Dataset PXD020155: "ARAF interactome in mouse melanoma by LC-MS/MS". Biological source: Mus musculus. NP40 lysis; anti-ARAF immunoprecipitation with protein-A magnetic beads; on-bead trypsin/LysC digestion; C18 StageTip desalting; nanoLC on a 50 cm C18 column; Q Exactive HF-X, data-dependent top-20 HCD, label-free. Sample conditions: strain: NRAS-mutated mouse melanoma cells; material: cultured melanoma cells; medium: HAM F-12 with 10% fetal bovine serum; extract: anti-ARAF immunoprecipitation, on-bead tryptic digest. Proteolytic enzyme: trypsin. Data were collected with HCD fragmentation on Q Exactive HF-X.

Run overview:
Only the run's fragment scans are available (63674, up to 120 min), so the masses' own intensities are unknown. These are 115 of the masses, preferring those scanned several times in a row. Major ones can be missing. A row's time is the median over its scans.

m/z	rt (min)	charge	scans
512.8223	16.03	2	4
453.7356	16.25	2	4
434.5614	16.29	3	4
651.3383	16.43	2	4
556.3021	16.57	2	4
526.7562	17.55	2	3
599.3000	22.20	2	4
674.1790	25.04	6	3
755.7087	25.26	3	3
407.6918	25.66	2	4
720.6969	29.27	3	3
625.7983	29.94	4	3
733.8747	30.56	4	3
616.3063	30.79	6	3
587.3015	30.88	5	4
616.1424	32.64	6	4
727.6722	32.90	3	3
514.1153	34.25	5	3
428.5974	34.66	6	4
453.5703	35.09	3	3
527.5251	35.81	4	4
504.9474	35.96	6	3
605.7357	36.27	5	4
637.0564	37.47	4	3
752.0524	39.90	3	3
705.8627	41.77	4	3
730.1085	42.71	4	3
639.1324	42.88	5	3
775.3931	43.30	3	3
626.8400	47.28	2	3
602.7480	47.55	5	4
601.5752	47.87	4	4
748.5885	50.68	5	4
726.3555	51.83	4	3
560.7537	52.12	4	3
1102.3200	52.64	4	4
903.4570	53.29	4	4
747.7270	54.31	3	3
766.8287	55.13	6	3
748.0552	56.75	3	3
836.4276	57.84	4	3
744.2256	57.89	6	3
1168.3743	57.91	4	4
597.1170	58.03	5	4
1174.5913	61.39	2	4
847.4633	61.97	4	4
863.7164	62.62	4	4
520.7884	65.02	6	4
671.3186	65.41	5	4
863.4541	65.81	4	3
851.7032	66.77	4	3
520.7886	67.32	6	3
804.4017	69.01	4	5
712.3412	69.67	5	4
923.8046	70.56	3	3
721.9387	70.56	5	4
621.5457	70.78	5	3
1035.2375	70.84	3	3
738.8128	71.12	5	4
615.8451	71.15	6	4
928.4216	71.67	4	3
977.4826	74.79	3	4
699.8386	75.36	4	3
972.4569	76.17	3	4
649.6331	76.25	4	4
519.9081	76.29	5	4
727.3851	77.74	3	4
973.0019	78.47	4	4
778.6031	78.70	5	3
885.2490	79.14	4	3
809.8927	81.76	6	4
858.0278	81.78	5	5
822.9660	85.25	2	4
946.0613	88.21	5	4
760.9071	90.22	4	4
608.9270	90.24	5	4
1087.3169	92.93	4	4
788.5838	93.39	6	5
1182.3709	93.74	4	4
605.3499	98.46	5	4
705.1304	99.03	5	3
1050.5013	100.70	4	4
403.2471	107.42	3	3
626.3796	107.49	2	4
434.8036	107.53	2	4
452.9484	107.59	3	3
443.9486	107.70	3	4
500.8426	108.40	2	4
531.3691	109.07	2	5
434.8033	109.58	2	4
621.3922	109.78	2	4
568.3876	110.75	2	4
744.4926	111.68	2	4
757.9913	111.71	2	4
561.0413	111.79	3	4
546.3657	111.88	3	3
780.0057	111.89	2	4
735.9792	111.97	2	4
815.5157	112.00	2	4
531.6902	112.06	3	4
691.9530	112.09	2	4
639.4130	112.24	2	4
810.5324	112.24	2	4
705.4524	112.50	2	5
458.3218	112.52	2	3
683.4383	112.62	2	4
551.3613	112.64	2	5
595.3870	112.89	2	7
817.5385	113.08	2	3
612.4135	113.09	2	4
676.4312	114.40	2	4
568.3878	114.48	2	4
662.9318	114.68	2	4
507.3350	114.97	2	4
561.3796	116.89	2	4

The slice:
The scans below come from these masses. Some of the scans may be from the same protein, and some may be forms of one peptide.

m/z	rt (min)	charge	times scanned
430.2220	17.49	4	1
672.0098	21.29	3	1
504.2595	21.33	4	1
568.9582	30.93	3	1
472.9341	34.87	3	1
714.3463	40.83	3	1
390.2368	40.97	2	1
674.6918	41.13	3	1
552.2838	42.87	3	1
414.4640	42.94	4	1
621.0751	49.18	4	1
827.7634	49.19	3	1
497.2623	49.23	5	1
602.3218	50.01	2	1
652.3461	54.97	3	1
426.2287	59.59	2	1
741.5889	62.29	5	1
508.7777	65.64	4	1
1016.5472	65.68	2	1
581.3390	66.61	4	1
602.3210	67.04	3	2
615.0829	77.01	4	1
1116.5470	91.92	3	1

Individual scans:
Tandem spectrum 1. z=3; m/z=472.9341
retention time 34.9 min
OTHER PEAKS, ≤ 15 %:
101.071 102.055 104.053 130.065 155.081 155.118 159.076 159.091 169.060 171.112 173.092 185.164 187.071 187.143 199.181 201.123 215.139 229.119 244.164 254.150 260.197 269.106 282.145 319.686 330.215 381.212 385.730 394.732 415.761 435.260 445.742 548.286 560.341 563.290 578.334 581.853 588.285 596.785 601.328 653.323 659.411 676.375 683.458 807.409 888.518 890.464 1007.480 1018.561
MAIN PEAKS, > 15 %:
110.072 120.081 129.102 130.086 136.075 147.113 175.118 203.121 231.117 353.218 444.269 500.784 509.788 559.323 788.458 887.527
Top candidate: EGLVMVEVRKEK, 99%
Source protein: Staphylococcal nuclease domain-containing protein 1 (Snd1, Q78PY7)
Annotated peaks:
* 509.788 = y8 2+
* 129.102 = y1-H2O
* 559.323 = y9 2+
* 444.269 = y7 2+
* 203.121 = int(VM-CO)
* 147.113 = y1
* 788.458 = y6
* 887.527 = y7
* 231.117 = int(VM)
* 130.086 = y1-NH3
* 500.784 = y8-H2O 2+
* 659.411 = y5
* 187.071 = b2
* 282.145 = b3-H2O
* 381.212 = b4-H2O
* 102.055 = a1
* 394.732 = y6 2+
* 169.060 = b2-H2O
* 104.053 = imm. M
* 435.260 = y7-H2O 2+
* 385.730 = y6-H2O 2+
* 1018.561 = y8
* 201.123 = int(VE-CO)
* 330.215 = y5 2+
* 229.119 = int(VE)
* 560.341 = y4
* 171.112 = int(GL)
* 159.076 = a2

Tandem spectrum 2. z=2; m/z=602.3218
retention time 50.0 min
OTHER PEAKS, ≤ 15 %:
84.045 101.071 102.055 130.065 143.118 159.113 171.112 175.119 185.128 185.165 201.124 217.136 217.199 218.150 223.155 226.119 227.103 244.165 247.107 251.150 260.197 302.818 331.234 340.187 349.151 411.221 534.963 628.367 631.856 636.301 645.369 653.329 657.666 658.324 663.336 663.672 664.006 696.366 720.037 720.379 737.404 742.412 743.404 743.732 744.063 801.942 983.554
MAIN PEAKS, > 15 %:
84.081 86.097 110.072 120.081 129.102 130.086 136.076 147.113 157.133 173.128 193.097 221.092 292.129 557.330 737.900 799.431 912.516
Top candidate: GYAIGNAPELAK, 99%
Source protein: Ubiquitin carboxyl-terminal hydrolase BAP1 (Bap1, Q99PU7)
Annotated peaks:
* 129.102 = y1-H2O
* 221.092 = b2
* 799.431 = y8
* 292.129 = b3
* 84.081 = imm. K-NH3
* 193.097 = a2
* 86.097 = imm. L/I
* 147.113 = y1
* 557.330 = y5
* 130.086 = y1-NH3
* 136.076 = imm. Y
* 157.133 = int(AI-CO)
* 912.516 = y9
* 742.412 = y7
* 628.367 = y6
* 102.055 = imm. E
* 84.045 = imm. E-H2O
* 201.124 = y2-NH3
* 218.150 = y2
* 185.128 = int(AI)
* 331.234 = y3
* 411.221 = int(APEL)
* 340.187 = int(PEL)
* 983.554 = y10
* 227.103 = int(PE)
* 143.118 = int(IG-CO)
* 171.112 = int(IG)

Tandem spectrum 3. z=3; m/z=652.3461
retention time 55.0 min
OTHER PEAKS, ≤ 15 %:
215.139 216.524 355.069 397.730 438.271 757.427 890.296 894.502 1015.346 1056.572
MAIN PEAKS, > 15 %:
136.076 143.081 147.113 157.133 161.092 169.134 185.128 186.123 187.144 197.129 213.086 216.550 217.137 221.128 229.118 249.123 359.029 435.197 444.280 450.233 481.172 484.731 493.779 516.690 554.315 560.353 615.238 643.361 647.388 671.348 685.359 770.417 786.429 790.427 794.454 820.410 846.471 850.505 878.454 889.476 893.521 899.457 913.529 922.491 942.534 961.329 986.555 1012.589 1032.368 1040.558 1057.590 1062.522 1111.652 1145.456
Top candidate: AGRSEAVVEYVFSGSRLK, 90%
Source protein: Staphylococcal nuclease domain-containing protein 1 (Snd1, Q78PY7)
Annotated peaks:
* 794.454 = y7
* 136.076 = imm. Y
* 899.457 = b9
* 647.388 = y6
* 671.348 = b7
* 1062.522 = b10
* 893.521 = y8
* 770.417 = b8
* 560.353 = y5
* 147.113 = y1
* 450.233 = b9 2+
* 397.730 = y7 2+

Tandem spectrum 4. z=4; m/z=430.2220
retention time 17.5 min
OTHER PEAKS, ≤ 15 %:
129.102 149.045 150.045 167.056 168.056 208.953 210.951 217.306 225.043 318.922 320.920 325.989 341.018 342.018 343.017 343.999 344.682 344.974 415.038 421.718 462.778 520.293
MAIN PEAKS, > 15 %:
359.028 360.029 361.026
Top candidate: unknown

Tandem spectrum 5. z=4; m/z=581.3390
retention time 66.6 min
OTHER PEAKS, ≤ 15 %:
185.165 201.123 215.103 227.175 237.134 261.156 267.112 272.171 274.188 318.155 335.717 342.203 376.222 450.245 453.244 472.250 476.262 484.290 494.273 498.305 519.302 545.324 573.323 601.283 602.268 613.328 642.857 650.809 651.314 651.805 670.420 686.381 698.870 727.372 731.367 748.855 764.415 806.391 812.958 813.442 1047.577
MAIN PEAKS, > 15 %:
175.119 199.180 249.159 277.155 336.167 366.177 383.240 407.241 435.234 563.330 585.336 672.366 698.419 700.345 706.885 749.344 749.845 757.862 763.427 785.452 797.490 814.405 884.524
Top candidate: LRLDSIVIQQGRLVDQNLNK, 90%
Source protein: SWI/SNF-related matrix-associated actin-dependent regulator of chromatin subfamily A member 5 (Smarca5, Q91ZW3)
Annotated peaks:
* 698.419 = b6
* 797.490 = b7
* 585.336 = b5
* 763.427 = y13 2+
* 706.885 = y12 2+
* 498.305 = b4
* 642.857 = y11 2+
* 261.156 = y2
* 731.367 = y6
* 812.958 = y14 2+

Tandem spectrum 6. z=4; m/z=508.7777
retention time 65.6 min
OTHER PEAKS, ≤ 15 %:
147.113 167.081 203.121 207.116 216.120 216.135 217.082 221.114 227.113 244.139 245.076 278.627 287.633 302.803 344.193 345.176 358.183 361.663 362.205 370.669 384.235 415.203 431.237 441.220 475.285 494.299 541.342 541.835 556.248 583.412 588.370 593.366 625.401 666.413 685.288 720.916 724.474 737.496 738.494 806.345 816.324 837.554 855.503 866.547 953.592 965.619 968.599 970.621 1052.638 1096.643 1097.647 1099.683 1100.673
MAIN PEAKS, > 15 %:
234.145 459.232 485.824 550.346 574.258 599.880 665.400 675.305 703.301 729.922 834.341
Top candidate: SRNTDEMVELRILLQSK, 99%
Source protein: Heterogeneous nuclear ribonucleoprotein K (Hnrnpk, P61979)
Annotated peaks:
* 599.880 = y10 2+
* 703.301 = b6
* 574.258 = b5
* 550.346 = y9 2+
* 665.400 = y11 2+
* 234.145 = y2
* 485.824 = y8 2+
* 834.341 = b7
* 459.232 = b4
* 729.922 = y12 2+
* 675.305 = a6
* 358.183 = b3
* 475.285 = y4
* 147.113 = y1
* 345.176 = y3-NH3
* 720.916 = y12-H2O 2+
* 227.113 = b2-NH3
* 244.139 = b2
* 541.342 = y9-H2O 2+
* 441.220 = b4-H2O
* 362.205 = y3
* 221.114 = b4-H2O 2+
* 287.633 = b5 2+
* 216.135 = y2-H2O
* 816.324 = b7-H2O
* 431.237 = a4
* 344.193 = y3-H2O
* 541.835 = y9-NH3 2+
* 806.345 = a7
* 1099.683 = y9
* 245.076 = int(DE)
* 588.370 = y5
* 685.288 = b6-H2O
* 556.248 = b5-H2O
* 278.627 = b5-H2O 2+
* 217.082 = int(TD)

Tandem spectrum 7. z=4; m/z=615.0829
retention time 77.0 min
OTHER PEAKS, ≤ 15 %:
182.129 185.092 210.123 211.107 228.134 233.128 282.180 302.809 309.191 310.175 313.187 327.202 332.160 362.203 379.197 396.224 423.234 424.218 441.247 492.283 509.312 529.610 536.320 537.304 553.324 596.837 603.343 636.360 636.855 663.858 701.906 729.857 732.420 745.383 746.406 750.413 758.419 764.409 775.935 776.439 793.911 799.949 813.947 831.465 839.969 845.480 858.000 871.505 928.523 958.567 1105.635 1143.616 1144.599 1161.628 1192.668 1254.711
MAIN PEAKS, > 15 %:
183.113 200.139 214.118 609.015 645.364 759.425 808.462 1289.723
Top candidate: LRPLYDIPYMFEAREFLRK, 60%
Source protein: Staphylococcal nuclease domain-containing protein 1 (Snd1, Q78PY7), if the peptide is right
Annotated peaks:
* 200.139 = y3-NH3 2+
* 758.419 = b6
* 793.911 = y12 2+
* 745.383 = y11 2+
* 871.505 = b7
* 663.858 = y10 2+
* 529.610 = y12 3+
Looks chimeric with: QVVNIPSFIVRLDSQK, 3+, precursor 615.02. Ions: b2 228.134, b3 327.202, y3 362.203, b4 441.247, y7 845.480, y8 958.567, y9 1105.635, y10 1192.668, y11 1289.723

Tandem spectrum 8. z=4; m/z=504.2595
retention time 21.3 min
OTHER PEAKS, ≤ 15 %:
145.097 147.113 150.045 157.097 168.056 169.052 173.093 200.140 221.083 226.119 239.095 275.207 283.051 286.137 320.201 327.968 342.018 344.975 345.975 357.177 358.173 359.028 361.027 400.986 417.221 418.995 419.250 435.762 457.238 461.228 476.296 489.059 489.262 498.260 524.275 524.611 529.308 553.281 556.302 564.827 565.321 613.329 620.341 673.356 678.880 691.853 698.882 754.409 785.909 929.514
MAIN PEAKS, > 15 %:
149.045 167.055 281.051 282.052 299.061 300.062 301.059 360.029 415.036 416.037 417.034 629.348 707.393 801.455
Top candidate: (+42.01)-AATASPGAGRM(+15.99)DGKPRTSPK, 90%
Source protein: Mitochondrial 2-oxoglutarate/malate carrier protein (Slc25a11, Q9CR62)
Annotated peaks:
* 524.611 = y15 3+ isotope
* 157.097 = a2
* 524.275 = y15 3+
* 673.356 = y12 2+
* 785.909 = y15 2+
* 147.113 = y1
* 553.281 = y16 3+
* 435.762 = y8 2+
* 286.137 = b3
* 357.177 = b4

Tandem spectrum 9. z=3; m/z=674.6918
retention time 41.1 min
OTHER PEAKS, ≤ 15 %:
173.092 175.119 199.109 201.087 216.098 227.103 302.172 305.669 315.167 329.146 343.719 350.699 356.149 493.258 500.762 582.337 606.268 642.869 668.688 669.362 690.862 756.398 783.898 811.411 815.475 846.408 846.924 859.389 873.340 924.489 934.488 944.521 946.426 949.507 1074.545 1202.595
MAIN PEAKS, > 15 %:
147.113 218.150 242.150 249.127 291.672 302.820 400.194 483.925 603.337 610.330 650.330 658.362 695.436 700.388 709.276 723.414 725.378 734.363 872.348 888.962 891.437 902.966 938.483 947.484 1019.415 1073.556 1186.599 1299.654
Top candidate: RENPLLPEEEEQRAIAK, 99%
Source protein: Eukaryotic translation initiation factor 4 gamma 2 (Eif4g2, Q62448)
Annotated peaks:
* 723.414 = b6
* 400.194 = b3
* 610.330 = b5
* 1299.654 = y11
* 650.330 = y11 2+
* 938.483 = b16 2+
* 902.966 = b15 2+
* 218.150 = y2
* 1073.556 = y9
* 147.113 = y1
* 249.127 = b4 2+
* 305.669 = b5 2+
* 1202.595 = y10
* 815.475 = y7
* 227.103 = int(PE)
* 944.521 = y8
* 924.489 = y16-H2O 2+
* 582.337 = a5
* 199.109 = int(PE-CO)
* 949.507 = b8
* 668.688 = precursor-H2O 3+
* 343.719 = y6 2+

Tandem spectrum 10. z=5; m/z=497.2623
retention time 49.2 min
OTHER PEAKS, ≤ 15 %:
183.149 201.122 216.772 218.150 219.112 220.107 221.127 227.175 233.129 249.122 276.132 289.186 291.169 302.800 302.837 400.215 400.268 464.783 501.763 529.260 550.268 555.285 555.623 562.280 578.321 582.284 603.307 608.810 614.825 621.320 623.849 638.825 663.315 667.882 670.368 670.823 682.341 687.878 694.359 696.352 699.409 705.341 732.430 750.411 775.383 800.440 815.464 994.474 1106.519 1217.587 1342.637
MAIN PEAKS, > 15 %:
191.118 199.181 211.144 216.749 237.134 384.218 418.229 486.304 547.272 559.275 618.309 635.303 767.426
Top candidate: VHFTAERSAYYKPLLSAEEAAK as its M+1 isotope, 90%
Source protein: Staphylococcal nuclease domain-containing protein 1 (Snd1, Q78PY7)
Annotated peaks:
* 237.134 = b2
* 547.272 = y5
* 418.229 = y4
* 618.309 = y6
* 289.186 = y3
* 218.150 = y2
* 705.341 = y7
* 529.260 = y5-H2O
* 555.623 = b14 3+ isotope
* 400.215 = y4-H2O
* 201.122 = y2-NH3
* 663.315 = b11 2+
* 555.285 = b14 3+

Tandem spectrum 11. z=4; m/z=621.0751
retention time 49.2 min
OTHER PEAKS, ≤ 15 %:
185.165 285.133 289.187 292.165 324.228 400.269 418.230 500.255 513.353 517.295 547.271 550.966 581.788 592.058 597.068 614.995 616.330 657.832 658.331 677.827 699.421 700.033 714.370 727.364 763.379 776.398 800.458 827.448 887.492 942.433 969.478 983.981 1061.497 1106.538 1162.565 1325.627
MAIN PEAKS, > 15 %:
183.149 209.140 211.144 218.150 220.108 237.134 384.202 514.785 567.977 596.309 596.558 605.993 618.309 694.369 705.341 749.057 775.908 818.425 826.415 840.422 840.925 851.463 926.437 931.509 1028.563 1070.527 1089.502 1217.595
Top candidate: VHFTAERSAYYKPLLSAEEAAK, 99%
Source protein: Staphylococcal nuclease domain-containing protein 1 (Snd1, Q78PY7)
Annotated peaks:
* 237.134 = b2
* 705.341 = y7
* 818.425 = y8
* 1028.563 = y10
* 596.558 = y21 4+ isotope
* 596.309 = y21 4+
* 749.057 = y20 3+
* 183.149 = int(PL-CO)
* 514.785 = y10 2+
* 931.509 = y9
* 209.140 = a2
* 211.144 = int(PL)
* 384.202 = b3
* 618.309 = y6
* 218.150 = y2
* 581.788 = b10 2+
* 547.271 = y5
* 292.165 = int(YK)
* 324.228 = int(PLL)
* 289.187 = y3
* 700.033 = y19 3+
* 285.133 = int(HF)
* 418.230 = y4
* 1325.627 = b11
* 1162.565 = b10
* 727.364 = b12 2+
* 500.255 = b9 2+

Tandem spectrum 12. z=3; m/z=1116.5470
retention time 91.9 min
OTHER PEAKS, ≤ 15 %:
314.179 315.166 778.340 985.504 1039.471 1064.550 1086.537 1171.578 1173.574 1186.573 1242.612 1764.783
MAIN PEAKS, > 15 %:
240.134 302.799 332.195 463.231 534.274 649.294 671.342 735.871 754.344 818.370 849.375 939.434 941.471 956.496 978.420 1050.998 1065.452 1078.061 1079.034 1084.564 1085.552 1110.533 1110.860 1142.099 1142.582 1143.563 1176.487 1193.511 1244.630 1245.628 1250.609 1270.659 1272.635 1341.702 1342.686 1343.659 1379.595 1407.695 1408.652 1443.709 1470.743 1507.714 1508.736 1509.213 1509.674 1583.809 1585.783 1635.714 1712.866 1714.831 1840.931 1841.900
Top candidate: LNAMERQLQSVAELEQKWQSEAEDAMQGK, 90%
Source protein: HECT domain E3 ubiquitin protein ligase 4 (Hectd4, E9Q2E4)
Annotated peaks:
* 1379.595 = y12
* 1065.452 = y10
* 1712.866 = b15
* 1110.860 = precursor-NH3 3+
* 1470.743 = b13
* 1270.659 = b11
* 1078.061 = b18 2+
* 1193.511 = y11
* 1084.564 = b9
* 1341.702 = b12
* 534.274 = y5
* 1583.809 = b14
* 1142.099 = b19 2+
* 849.375 = y8
* 1508.736 = b26 2+
* 1507.714 = y13
* 1840.931 = b16
* 332.195 = y3
* 1176.487 = y11-NH3
* 463.231 = y4
* 735.871 = b13 2+
* 754.344 = y13 2+
* 956.496 = b8
* 1407.695 = b24 2+
* 978.420 = y9
* 1110.533 = precursor-H2O 3+
* 1635.714 = y14
* 939.434 = y16 2+
* 671.342 = b12 2+
* 818.370 = y14 2+
* 649.294 = y6
* 1039.471 = y18 2+
* 315.166 = y3-NH3
* 778.340 = y7
* 1764.783 = y15
* 1171.578 = b10

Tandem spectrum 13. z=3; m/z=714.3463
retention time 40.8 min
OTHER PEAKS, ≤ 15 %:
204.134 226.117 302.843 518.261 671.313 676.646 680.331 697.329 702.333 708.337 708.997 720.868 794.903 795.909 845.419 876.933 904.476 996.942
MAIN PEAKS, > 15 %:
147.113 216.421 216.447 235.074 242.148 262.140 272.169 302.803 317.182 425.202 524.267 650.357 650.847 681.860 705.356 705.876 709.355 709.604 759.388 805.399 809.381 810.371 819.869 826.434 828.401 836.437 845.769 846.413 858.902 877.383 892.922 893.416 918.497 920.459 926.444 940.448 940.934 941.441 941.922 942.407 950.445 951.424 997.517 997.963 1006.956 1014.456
Top candidate: LQDEFENRTRNVDVYDK, 99%
Source protein: Eukaryotic translation initiation factor 4 gamma 2 (Eif4g2, Q62448)
Annotated peaks:
* 809.381 = b13 2+
* 997.963 = b16 2+
* 147.113 = y1
* 950.445 = y15 2+
* 941.441 = y15-H2O 2+
* 940.448 = b15 2+
* 941.922 = y15-NH3 2+
* 262.140 = y2
* 524.267 = y4
* 1014.456 = y16 2+
* 893.416 = y14 2+ isotope
* 858.902 = b14 2+
* 242.148 = b2
* 828.401 = y13 2+
* 892.922 = y14 2+
* 425.202 = y3
* 676.646 = y16 3+
* 702.333 = b11 2+
* 708.337 = precursor-H2O 3+

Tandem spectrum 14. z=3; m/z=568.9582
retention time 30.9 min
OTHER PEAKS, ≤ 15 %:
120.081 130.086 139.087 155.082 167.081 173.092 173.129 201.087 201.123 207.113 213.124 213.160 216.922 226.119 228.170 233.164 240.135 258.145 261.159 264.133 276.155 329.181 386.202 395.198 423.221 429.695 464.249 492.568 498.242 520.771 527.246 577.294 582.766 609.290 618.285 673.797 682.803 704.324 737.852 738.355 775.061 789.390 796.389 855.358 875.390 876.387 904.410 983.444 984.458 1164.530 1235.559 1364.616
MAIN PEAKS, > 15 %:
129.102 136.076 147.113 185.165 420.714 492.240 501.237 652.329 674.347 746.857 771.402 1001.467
Top candidate: IVKEAYPDHTQFEK, 99%
Source protein: Thymocyte nuclear protein 1 (Thyn1, Q91YJ3)
Annotated peaks:
* 129.102 = y1-H2O
* 185.165 = a2
* 1001.467 = y8
* 746.857 = y12 2+
* 136.076 = imm. Y
* 147.113 = y1
* 501.237 = y8 2+
* 492.240 = y8-H2O 2+
* 652.329 = y5
* 120.081 = imm. F
* 130.086 = y1-NH3
* 682.803 = y11 2+
* 789.390 = y6
* 213.160 = b2
* 673.797 = y11-H2O 2+
* 258.145 = y2-H2O
* 423.221 = y3
* 498.242 = y12 3+
* 395.198 = y6 2+
* 228.170 = int(VK)
* 738.355 = y12-NH3 2+
* 201.087 = int(EA)
* 1235.559 = y10
* 582.766 = y9 2+
* 737.852 = y12-H2O 2+
* 796.389 = y13 2+
* 904.410 = y7
* 618.285 = y10 2+
* 1164.530 = y9
* 276.155 = y2
* 983.444 = y8-H2O
* 609.290 = y10-H2O 2+
* 329.181 = int(KEA)
* 1364.616 = y11
* 173.092 = int(EA-CO)

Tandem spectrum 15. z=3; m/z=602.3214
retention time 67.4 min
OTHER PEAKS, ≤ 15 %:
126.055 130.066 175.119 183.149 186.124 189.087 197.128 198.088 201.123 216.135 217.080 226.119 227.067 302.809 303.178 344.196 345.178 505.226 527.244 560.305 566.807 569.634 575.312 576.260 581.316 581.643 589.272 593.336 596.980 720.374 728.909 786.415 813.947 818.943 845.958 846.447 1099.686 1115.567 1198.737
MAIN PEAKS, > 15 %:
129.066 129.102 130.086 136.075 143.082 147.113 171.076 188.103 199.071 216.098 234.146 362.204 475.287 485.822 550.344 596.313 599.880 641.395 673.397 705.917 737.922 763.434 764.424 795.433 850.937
Relative to scan 6, the neutral mass is about 227.14 Da lighter. The peaks in common include scan 6's y1, y2, y3, y4, y8 2+, y9, y9 2+ and y10 2+.
Top candidate: NTDEM(+15.99)VELRILLQSK, 99%
Source protein: Heterogeneous nuclear ribonucleoprotein K (Hnrnpk, P61979)
Annotated peaks:
* 129.102 = y1-H2O
* 795.433 = y13 2+
* 763.434 = y13-CH4SO 2+
* 234.146 = y2
* 188.103 = a2
* 216.098 = b2
* 673.397 = y11 2+
* 737.922 = y12 2+
* 147.113 = y1
* 599.880 = y10 2+
* 550.344 = y9 2+
* 485.822 = y8 2+
* 705.917 = y12-CH4SO 2+
* 475.287 = y4
* 130.086 = y1-NH3
* 362.204 = y3
* 199.071 = b2-NH3
* 596.313 = precursor-H2O 3+
* 641.395 = y11-CH4SO 2+
* 345.178 = y3-NH3
* 728.909 = y12-H2O 2+
* 786.415 = b13 2+
* 845.958 = y14 2+
* 217.080 = int(TD)
* 216.135 = y2-H2O
* 344.196 = y3-H2O
* 1099.686 = y9
* 198.088 = b2-H2O
* 189.087 = int(TD-CO)

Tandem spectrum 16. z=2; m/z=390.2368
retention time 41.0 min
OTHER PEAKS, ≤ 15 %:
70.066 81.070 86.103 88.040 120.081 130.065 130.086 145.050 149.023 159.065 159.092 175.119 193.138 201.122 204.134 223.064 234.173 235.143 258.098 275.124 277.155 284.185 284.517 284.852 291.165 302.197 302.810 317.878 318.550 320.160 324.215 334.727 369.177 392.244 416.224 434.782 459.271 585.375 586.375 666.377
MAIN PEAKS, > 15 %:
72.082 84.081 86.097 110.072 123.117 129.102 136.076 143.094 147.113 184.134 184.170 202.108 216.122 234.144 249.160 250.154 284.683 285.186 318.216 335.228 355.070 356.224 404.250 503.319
Top candidate: IYVGLSK, 98%
Source protein: SWI/SNF-related matrix-associated actin-dependent regulator of chromatin subfamily A member 5 (Smarca5, Q91ZW3)
Annotated peaks:
* 86.097 = imm. L/I
* 136.076 = imm. Y
* 249.160 = a2
* 129.102 = y1-H2O
* 503.319 = y5
* 84.081 = imm. K-NH3
* 234.144 = y2
* 147.113 = y1
* 72.082 = imm. V
* 404.250 = y4
* 130.086 = y1-NH3
* 320.160 = int(YVG)
* 277.155 = b2
* 666.377 = y6

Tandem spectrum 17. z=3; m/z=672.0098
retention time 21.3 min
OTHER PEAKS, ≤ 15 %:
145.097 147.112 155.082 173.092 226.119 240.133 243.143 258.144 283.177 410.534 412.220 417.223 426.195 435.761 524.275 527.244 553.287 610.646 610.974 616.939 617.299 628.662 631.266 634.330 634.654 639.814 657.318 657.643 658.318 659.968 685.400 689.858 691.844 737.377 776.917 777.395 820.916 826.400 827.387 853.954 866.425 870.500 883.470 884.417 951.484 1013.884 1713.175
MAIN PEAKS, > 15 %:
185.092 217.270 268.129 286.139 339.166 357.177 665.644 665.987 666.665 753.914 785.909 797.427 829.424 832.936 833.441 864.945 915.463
The same neutral mass as scan 8, in a different charge state and at about the same time. Shared peaks include that scan's b3, b4, y1, y8 2+ and y15 2+.
Top candidate: (+42.01)-AATASPGAGRM(+15.99)DGKPRTSPK, 90%
Source protein: Mitochondrial 2-oxoglutarate/malate carrier protein (Slc25a11, Q9CR62)
Annotated peaks:
* 785.909 = y15 2+
* 829.424 = y16 2+
* 864.945 = y17 2+
* 339.166 = b4-H2O
* 268.129 = b3-H2O
* 753.914 = y15-CH4SO 2+
* 797.427 = y16-CH4SO 2+
* 915.463 = y18 2+
* 286.139 = b3
* 185.092 = b2
* 357.177 = b4
* 226.119 = int(PGA)
* 147.112 = y1
* 610.974 = y18 3+ isotope
* 145.097 = int(AT-CO)
* 258.144 = a3
* 283.177 = int(GKP)
* 634.330 = y19 3+
* 883.470 = y18-CH4SO 2+
* 737.377 = y14 2+
* 610.646 = y18 3+
* 820.916 = y16-NH3 2+
* 173.092 = int(AT)
* 685.400 = y6
* 155.082 = int(PG)
* 435.761 = y8 2+
* 777.395 = y15-NH3 2+
* 426.195 = b5-H2O

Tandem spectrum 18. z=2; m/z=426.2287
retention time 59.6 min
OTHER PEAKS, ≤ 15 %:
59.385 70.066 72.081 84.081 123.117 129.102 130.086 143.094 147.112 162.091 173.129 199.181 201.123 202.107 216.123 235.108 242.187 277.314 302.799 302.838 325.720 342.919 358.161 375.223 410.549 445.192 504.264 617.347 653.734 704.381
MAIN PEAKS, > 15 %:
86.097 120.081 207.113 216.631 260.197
Top candidate: FSIEDLK, 95%
Source protein: Thymocyte nuclear protein 1 (Thyn1, Q91YJ3)
Annotated peaks:
* 120.081 = imm. F
* 86.097 = imm. L/I
* 260.197 = y2
* 207.113 = a2
* 147.112 = y1
* 129.102 = y1-H2O
* 358.161 = int(IED)
* 84.081 = imm. K-NH3
* 704.381 = y6
* 235.108 = b2
* 201.123 = int(SI)
* 173.129 = int(SI-CO)
* 617.347 = y5
* 504.264 = y4
* 445.192 = int(SIED)
* 130.086 = y1-NH3
* 375.223 = y3
* 242.187 = y2-H2O

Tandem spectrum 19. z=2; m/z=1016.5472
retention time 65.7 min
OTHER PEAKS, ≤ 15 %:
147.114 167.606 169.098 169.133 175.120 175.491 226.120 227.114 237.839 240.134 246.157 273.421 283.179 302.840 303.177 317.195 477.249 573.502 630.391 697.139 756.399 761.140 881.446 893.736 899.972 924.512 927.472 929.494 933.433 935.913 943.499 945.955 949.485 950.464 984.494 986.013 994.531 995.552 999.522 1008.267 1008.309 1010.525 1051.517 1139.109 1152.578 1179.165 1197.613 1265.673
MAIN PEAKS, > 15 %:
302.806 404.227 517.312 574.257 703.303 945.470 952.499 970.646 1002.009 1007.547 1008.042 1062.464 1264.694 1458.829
Same neutral mass as scan 6, at another charge and at about the same time. The peaks in common include that scan's b5, b6 and y1.
Top candidate: SRNTDEMVELRILLQSK, 90%
Source protein: Heterogeneous nuclear ribonucleoprotein K (Hnrnpk, P61979)
Annotated peaks:
* 1008.042 = precursor-NH3 2+
* 574.257 = b5
* 1007.547 = precursor-H2O 2+
* 1458.829 = y12
* 970.646 = y8
* 1062.464 = b9
* 703.303 = b6
* 147.114 = y1
* 943.499 = b16 2+
* 227.114 = b2-NH3
* 899.972 = b15 2+

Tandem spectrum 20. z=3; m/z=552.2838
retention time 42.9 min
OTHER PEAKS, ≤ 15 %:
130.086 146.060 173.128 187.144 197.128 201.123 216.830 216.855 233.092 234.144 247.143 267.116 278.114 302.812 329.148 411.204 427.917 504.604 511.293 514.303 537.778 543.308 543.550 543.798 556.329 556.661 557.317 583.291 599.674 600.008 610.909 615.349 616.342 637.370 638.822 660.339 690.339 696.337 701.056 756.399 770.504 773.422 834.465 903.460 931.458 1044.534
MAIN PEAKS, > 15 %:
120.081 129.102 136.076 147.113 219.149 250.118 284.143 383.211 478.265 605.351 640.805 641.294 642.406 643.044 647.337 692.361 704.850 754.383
Top candidate: FVDGEWYRARVEK, 99%
Source protein: Staphylococcal nuclease domain-containing protein 1 (Snd1, Q78PY7)
Annotated peaks:
* 704.850 = y11 2+
* 120.081 = imm. F
* 129.102 = y1-H2O
* 136.076 = imm. Y
* 219.149 = a2
* 647.337 = y10 2+
* 640.805 = b10 2+
* 754.383 = y12 2+
* 147.113 = y1
* 130.086 = y1-NH3
* 696.337 = y11-NH3 2+
* 514.303 = y4-NH3
* 690.339 = b11 2+
* 247.143 = b2
* 638.822 = y10-NH3 2+

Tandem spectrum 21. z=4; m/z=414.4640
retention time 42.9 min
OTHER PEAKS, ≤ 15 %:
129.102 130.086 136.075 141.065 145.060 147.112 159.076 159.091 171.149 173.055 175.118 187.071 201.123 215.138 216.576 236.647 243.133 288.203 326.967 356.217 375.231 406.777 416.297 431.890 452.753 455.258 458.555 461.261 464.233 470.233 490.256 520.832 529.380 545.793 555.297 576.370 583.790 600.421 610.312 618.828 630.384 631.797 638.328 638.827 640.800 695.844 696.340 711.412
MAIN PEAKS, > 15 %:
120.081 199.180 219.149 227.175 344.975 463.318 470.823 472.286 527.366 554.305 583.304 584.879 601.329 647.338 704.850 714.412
Same neutral mass as scan 20, at another charge and at about the same time. Recurring here: that scan's b10 2+, y1, y10 2+ and y11 2+.
Top candidate: FVDGEWYRARVEK, 99%
Source protein: Staphylococcal nuclease domain-containing protein 1 (Snd1, Q78PY7)
Annotated peaks:
* 120.081 = imm. F
* 704.850 = y11 2+
* 219.149 = a2
* 647.338 = y10 2+
* 554.305 = y8 2+
* 640.800 = b10 2+
* 618.828 = y9 2+
* 545.793 = y8-NH3 2+
* 470.233 = y11 3+
* 159.091 = imm. W
* 129.102 = y1-H2O
* 147.112 = y1
* 461.261 = y7 2+
* 431.890 = y10 3+
* 375.231 = y3
* 696.340 = y11-NH3 2+
* 610.312 = y9-NH3 2+
* 130.086 = y1-NH3
* 638.827 = y10-NH3 2+
* 452.753 = y7-NH3 2+
* 631.797 = b10-H2O 2+
* 695.844 = y11-H2O 2+
* 136.075 = imm. Y
* 638.328 = y10-H2O 2+
Looks chimeric with: ADLARLAIIRK, 3+, precursor 413.93. Ions: b2 187.071, y3 416.297, y4 529.380, y5 600.421, b7 711.412

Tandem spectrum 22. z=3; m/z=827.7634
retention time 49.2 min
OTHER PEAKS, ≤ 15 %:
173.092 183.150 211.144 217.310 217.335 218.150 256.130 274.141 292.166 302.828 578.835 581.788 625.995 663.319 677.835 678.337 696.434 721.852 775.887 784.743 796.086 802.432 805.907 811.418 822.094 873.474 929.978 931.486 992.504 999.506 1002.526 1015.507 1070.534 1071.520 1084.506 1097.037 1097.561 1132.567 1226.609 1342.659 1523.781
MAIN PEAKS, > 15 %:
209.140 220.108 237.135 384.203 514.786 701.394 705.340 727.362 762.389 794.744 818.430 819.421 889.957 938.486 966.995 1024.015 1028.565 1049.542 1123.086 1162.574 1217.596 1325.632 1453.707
The same neutral mass as scan 11, in a different charge state and at about the same time. Recurring here: scan 11's b10 2+, b11, b12 2+, y2, y7, y8, y10 and y10 2+.
Top candidate: VHFTAERSAYYKPLLSAEEAAK, 99%
Source protein: Staphylococcal nuclease domain-containing protein 1 (Snd1, Q78PY7)
Annotated peaks:
* 1028.565 = y10
* 237.135 = b2
* 1123.086 = y20 2+
* 1024.015 = b18-NH3 2+
* 705.340 = y7
* 1453.707 = b12
* 818.430 = y8
* 1325.632 = b11
* 727.362 = b12 2+
* 384.203 = b3
* 514.786 = y10 2+
* 794.744 = y21 3+
* 209.140 = a2
* 1162.574 = b10
* 1049.542 = y19 2+
* 822.094 = precursor-NH3 3+
* 999.506 = b9
* 663.319 = b11 2+
* 581.788 = b10 2+
* 1097.037 = b19 2+
* 274.141 = y5 2+
* 183.150 = int(PL-CO)
* 218.150 = y2
* 211.144 = int(PL)
* 292.166 = int(YK)
* 1132.567 = b20 2+
* 578.835 = y11 2+
* 775.887 = b13 2+
Looks chimeric with: TATYNGPPASPSLSHEATPLSQTR, 3+, precursor 828.41. Ions: b2 173.092, y6 701.394, y9 1002.526, y11 1226.609, y14 1523.781

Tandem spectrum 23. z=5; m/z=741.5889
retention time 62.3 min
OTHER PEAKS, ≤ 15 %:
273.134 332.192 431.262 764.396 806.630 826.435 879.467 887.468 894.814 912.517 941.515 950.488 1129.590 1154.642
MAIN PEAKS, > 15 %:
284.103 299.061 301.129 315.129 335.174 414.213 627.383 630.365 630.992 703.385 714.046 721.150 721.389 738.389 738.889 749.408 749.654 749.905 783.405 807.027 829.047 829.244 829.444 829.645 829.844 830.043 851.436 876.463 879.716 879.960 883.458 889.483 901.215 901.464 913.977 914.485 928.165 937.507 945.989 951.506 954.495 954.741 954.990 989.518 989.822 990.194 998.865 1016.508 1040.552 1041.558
Top candidate: none found

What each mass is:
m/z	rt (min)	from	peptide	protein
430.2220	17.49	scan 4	no label	-
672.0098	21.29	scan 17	(+42.01)-AATASPGAGRM(+15.99)DGKPRTSPK	Slc25a11
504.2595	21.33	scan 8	(+42.01)-AATASPGAGRM(+15.99)DGKPRTSPK	Slc25a11
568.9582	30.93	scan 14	IVKEAYPDHTQFEK	Thyn1
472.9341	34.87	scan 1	EGLVMVEVRKEK	Snd1
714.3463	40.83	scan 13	LQDEFENRTRNVDVYDK	Eif4g2
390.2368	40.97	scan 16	IYVGLSK	Smarca5
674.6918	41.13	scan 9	RENPLLPEEEEQRAIAK	Eif4g2
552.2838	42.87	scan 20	FVDGEWYRARVEK	Snd1
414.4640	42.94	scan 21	FVDGEWYRARVEK	Snd1
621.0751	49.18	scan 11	VHFTAERSAYYKPLLSAEEAAK	Snd1
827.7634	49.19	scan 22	VHFTAERSAYYKPLLSAEEAAK	Snd1
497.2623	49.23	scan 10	VHFTAERSAYYKPLLSAEEAAK as its M+1 isotope	Snd1
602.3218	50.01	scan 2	GYAIGNAPELAK	Bap1
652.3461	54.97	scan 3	AGRSEAVVEYVFSGSRLK	Snd1
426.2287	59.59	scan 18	FSIEDLK	Thyn1
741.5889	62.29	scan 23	no label	-
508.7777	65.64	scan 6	SRNTDEMVELRILLQSK	Hnrnpk
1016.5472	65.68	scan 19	SRNTDEMVELRILLQSK	Hnrnpk
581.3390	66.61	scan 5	LRLDSIVIQQGRLVDQNLNK	Smarca5
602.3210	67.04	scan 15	NTDEM(+15.99)VELRILLQSK	Hnrnpk
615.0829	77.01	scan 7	LRPLYDIPYMFEAREFLRK (uncertain)	Snd1, if the peptide is right
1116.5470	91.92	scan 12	LNAMERQLQSVAELEQKWQSEAEDAMQGK	Hectd4

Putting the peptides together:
- Scans 1, 3, 10, 11, 20, 21 and 22: 4 peptides of Staphylococcal nuclease domain-containing protein 1 (Snd1, Q78PY7). These scans cover residues 524-541, 630-651, 740-752 and 858-869 of its 910 residues. Scan 7 may belong here too.
- Scans 5 and 16: 2 peptides of SWI/SNF-related matrix-associated actin-dependent regulator of chromatin subfamily A member 5 (Smarca5, Q91ZW3). These scans cover residues 411-417 and 624-643 of its 1051 residues.
- Scans 6, 15 and 19: 2 peptides of Heterogeneous nuclear ribonucleoprotein K (Hnrnpk, P61979). These scans cover residues 36-52 of its 463 residues.
- Scans 9 and 13: 2 peptides of Eukaryotic translation initiation factor 4 gamma 2 (Eif4g2, Q62448). These scans cover residues 171-204 of its 906 residues.
- Scans 14 and 18: 2 peptides of Thymocyte nuclear protein 1 (Thyn1, Q91YJ3). These scans cover residues 76-82 and 130-143 of its 226 residues.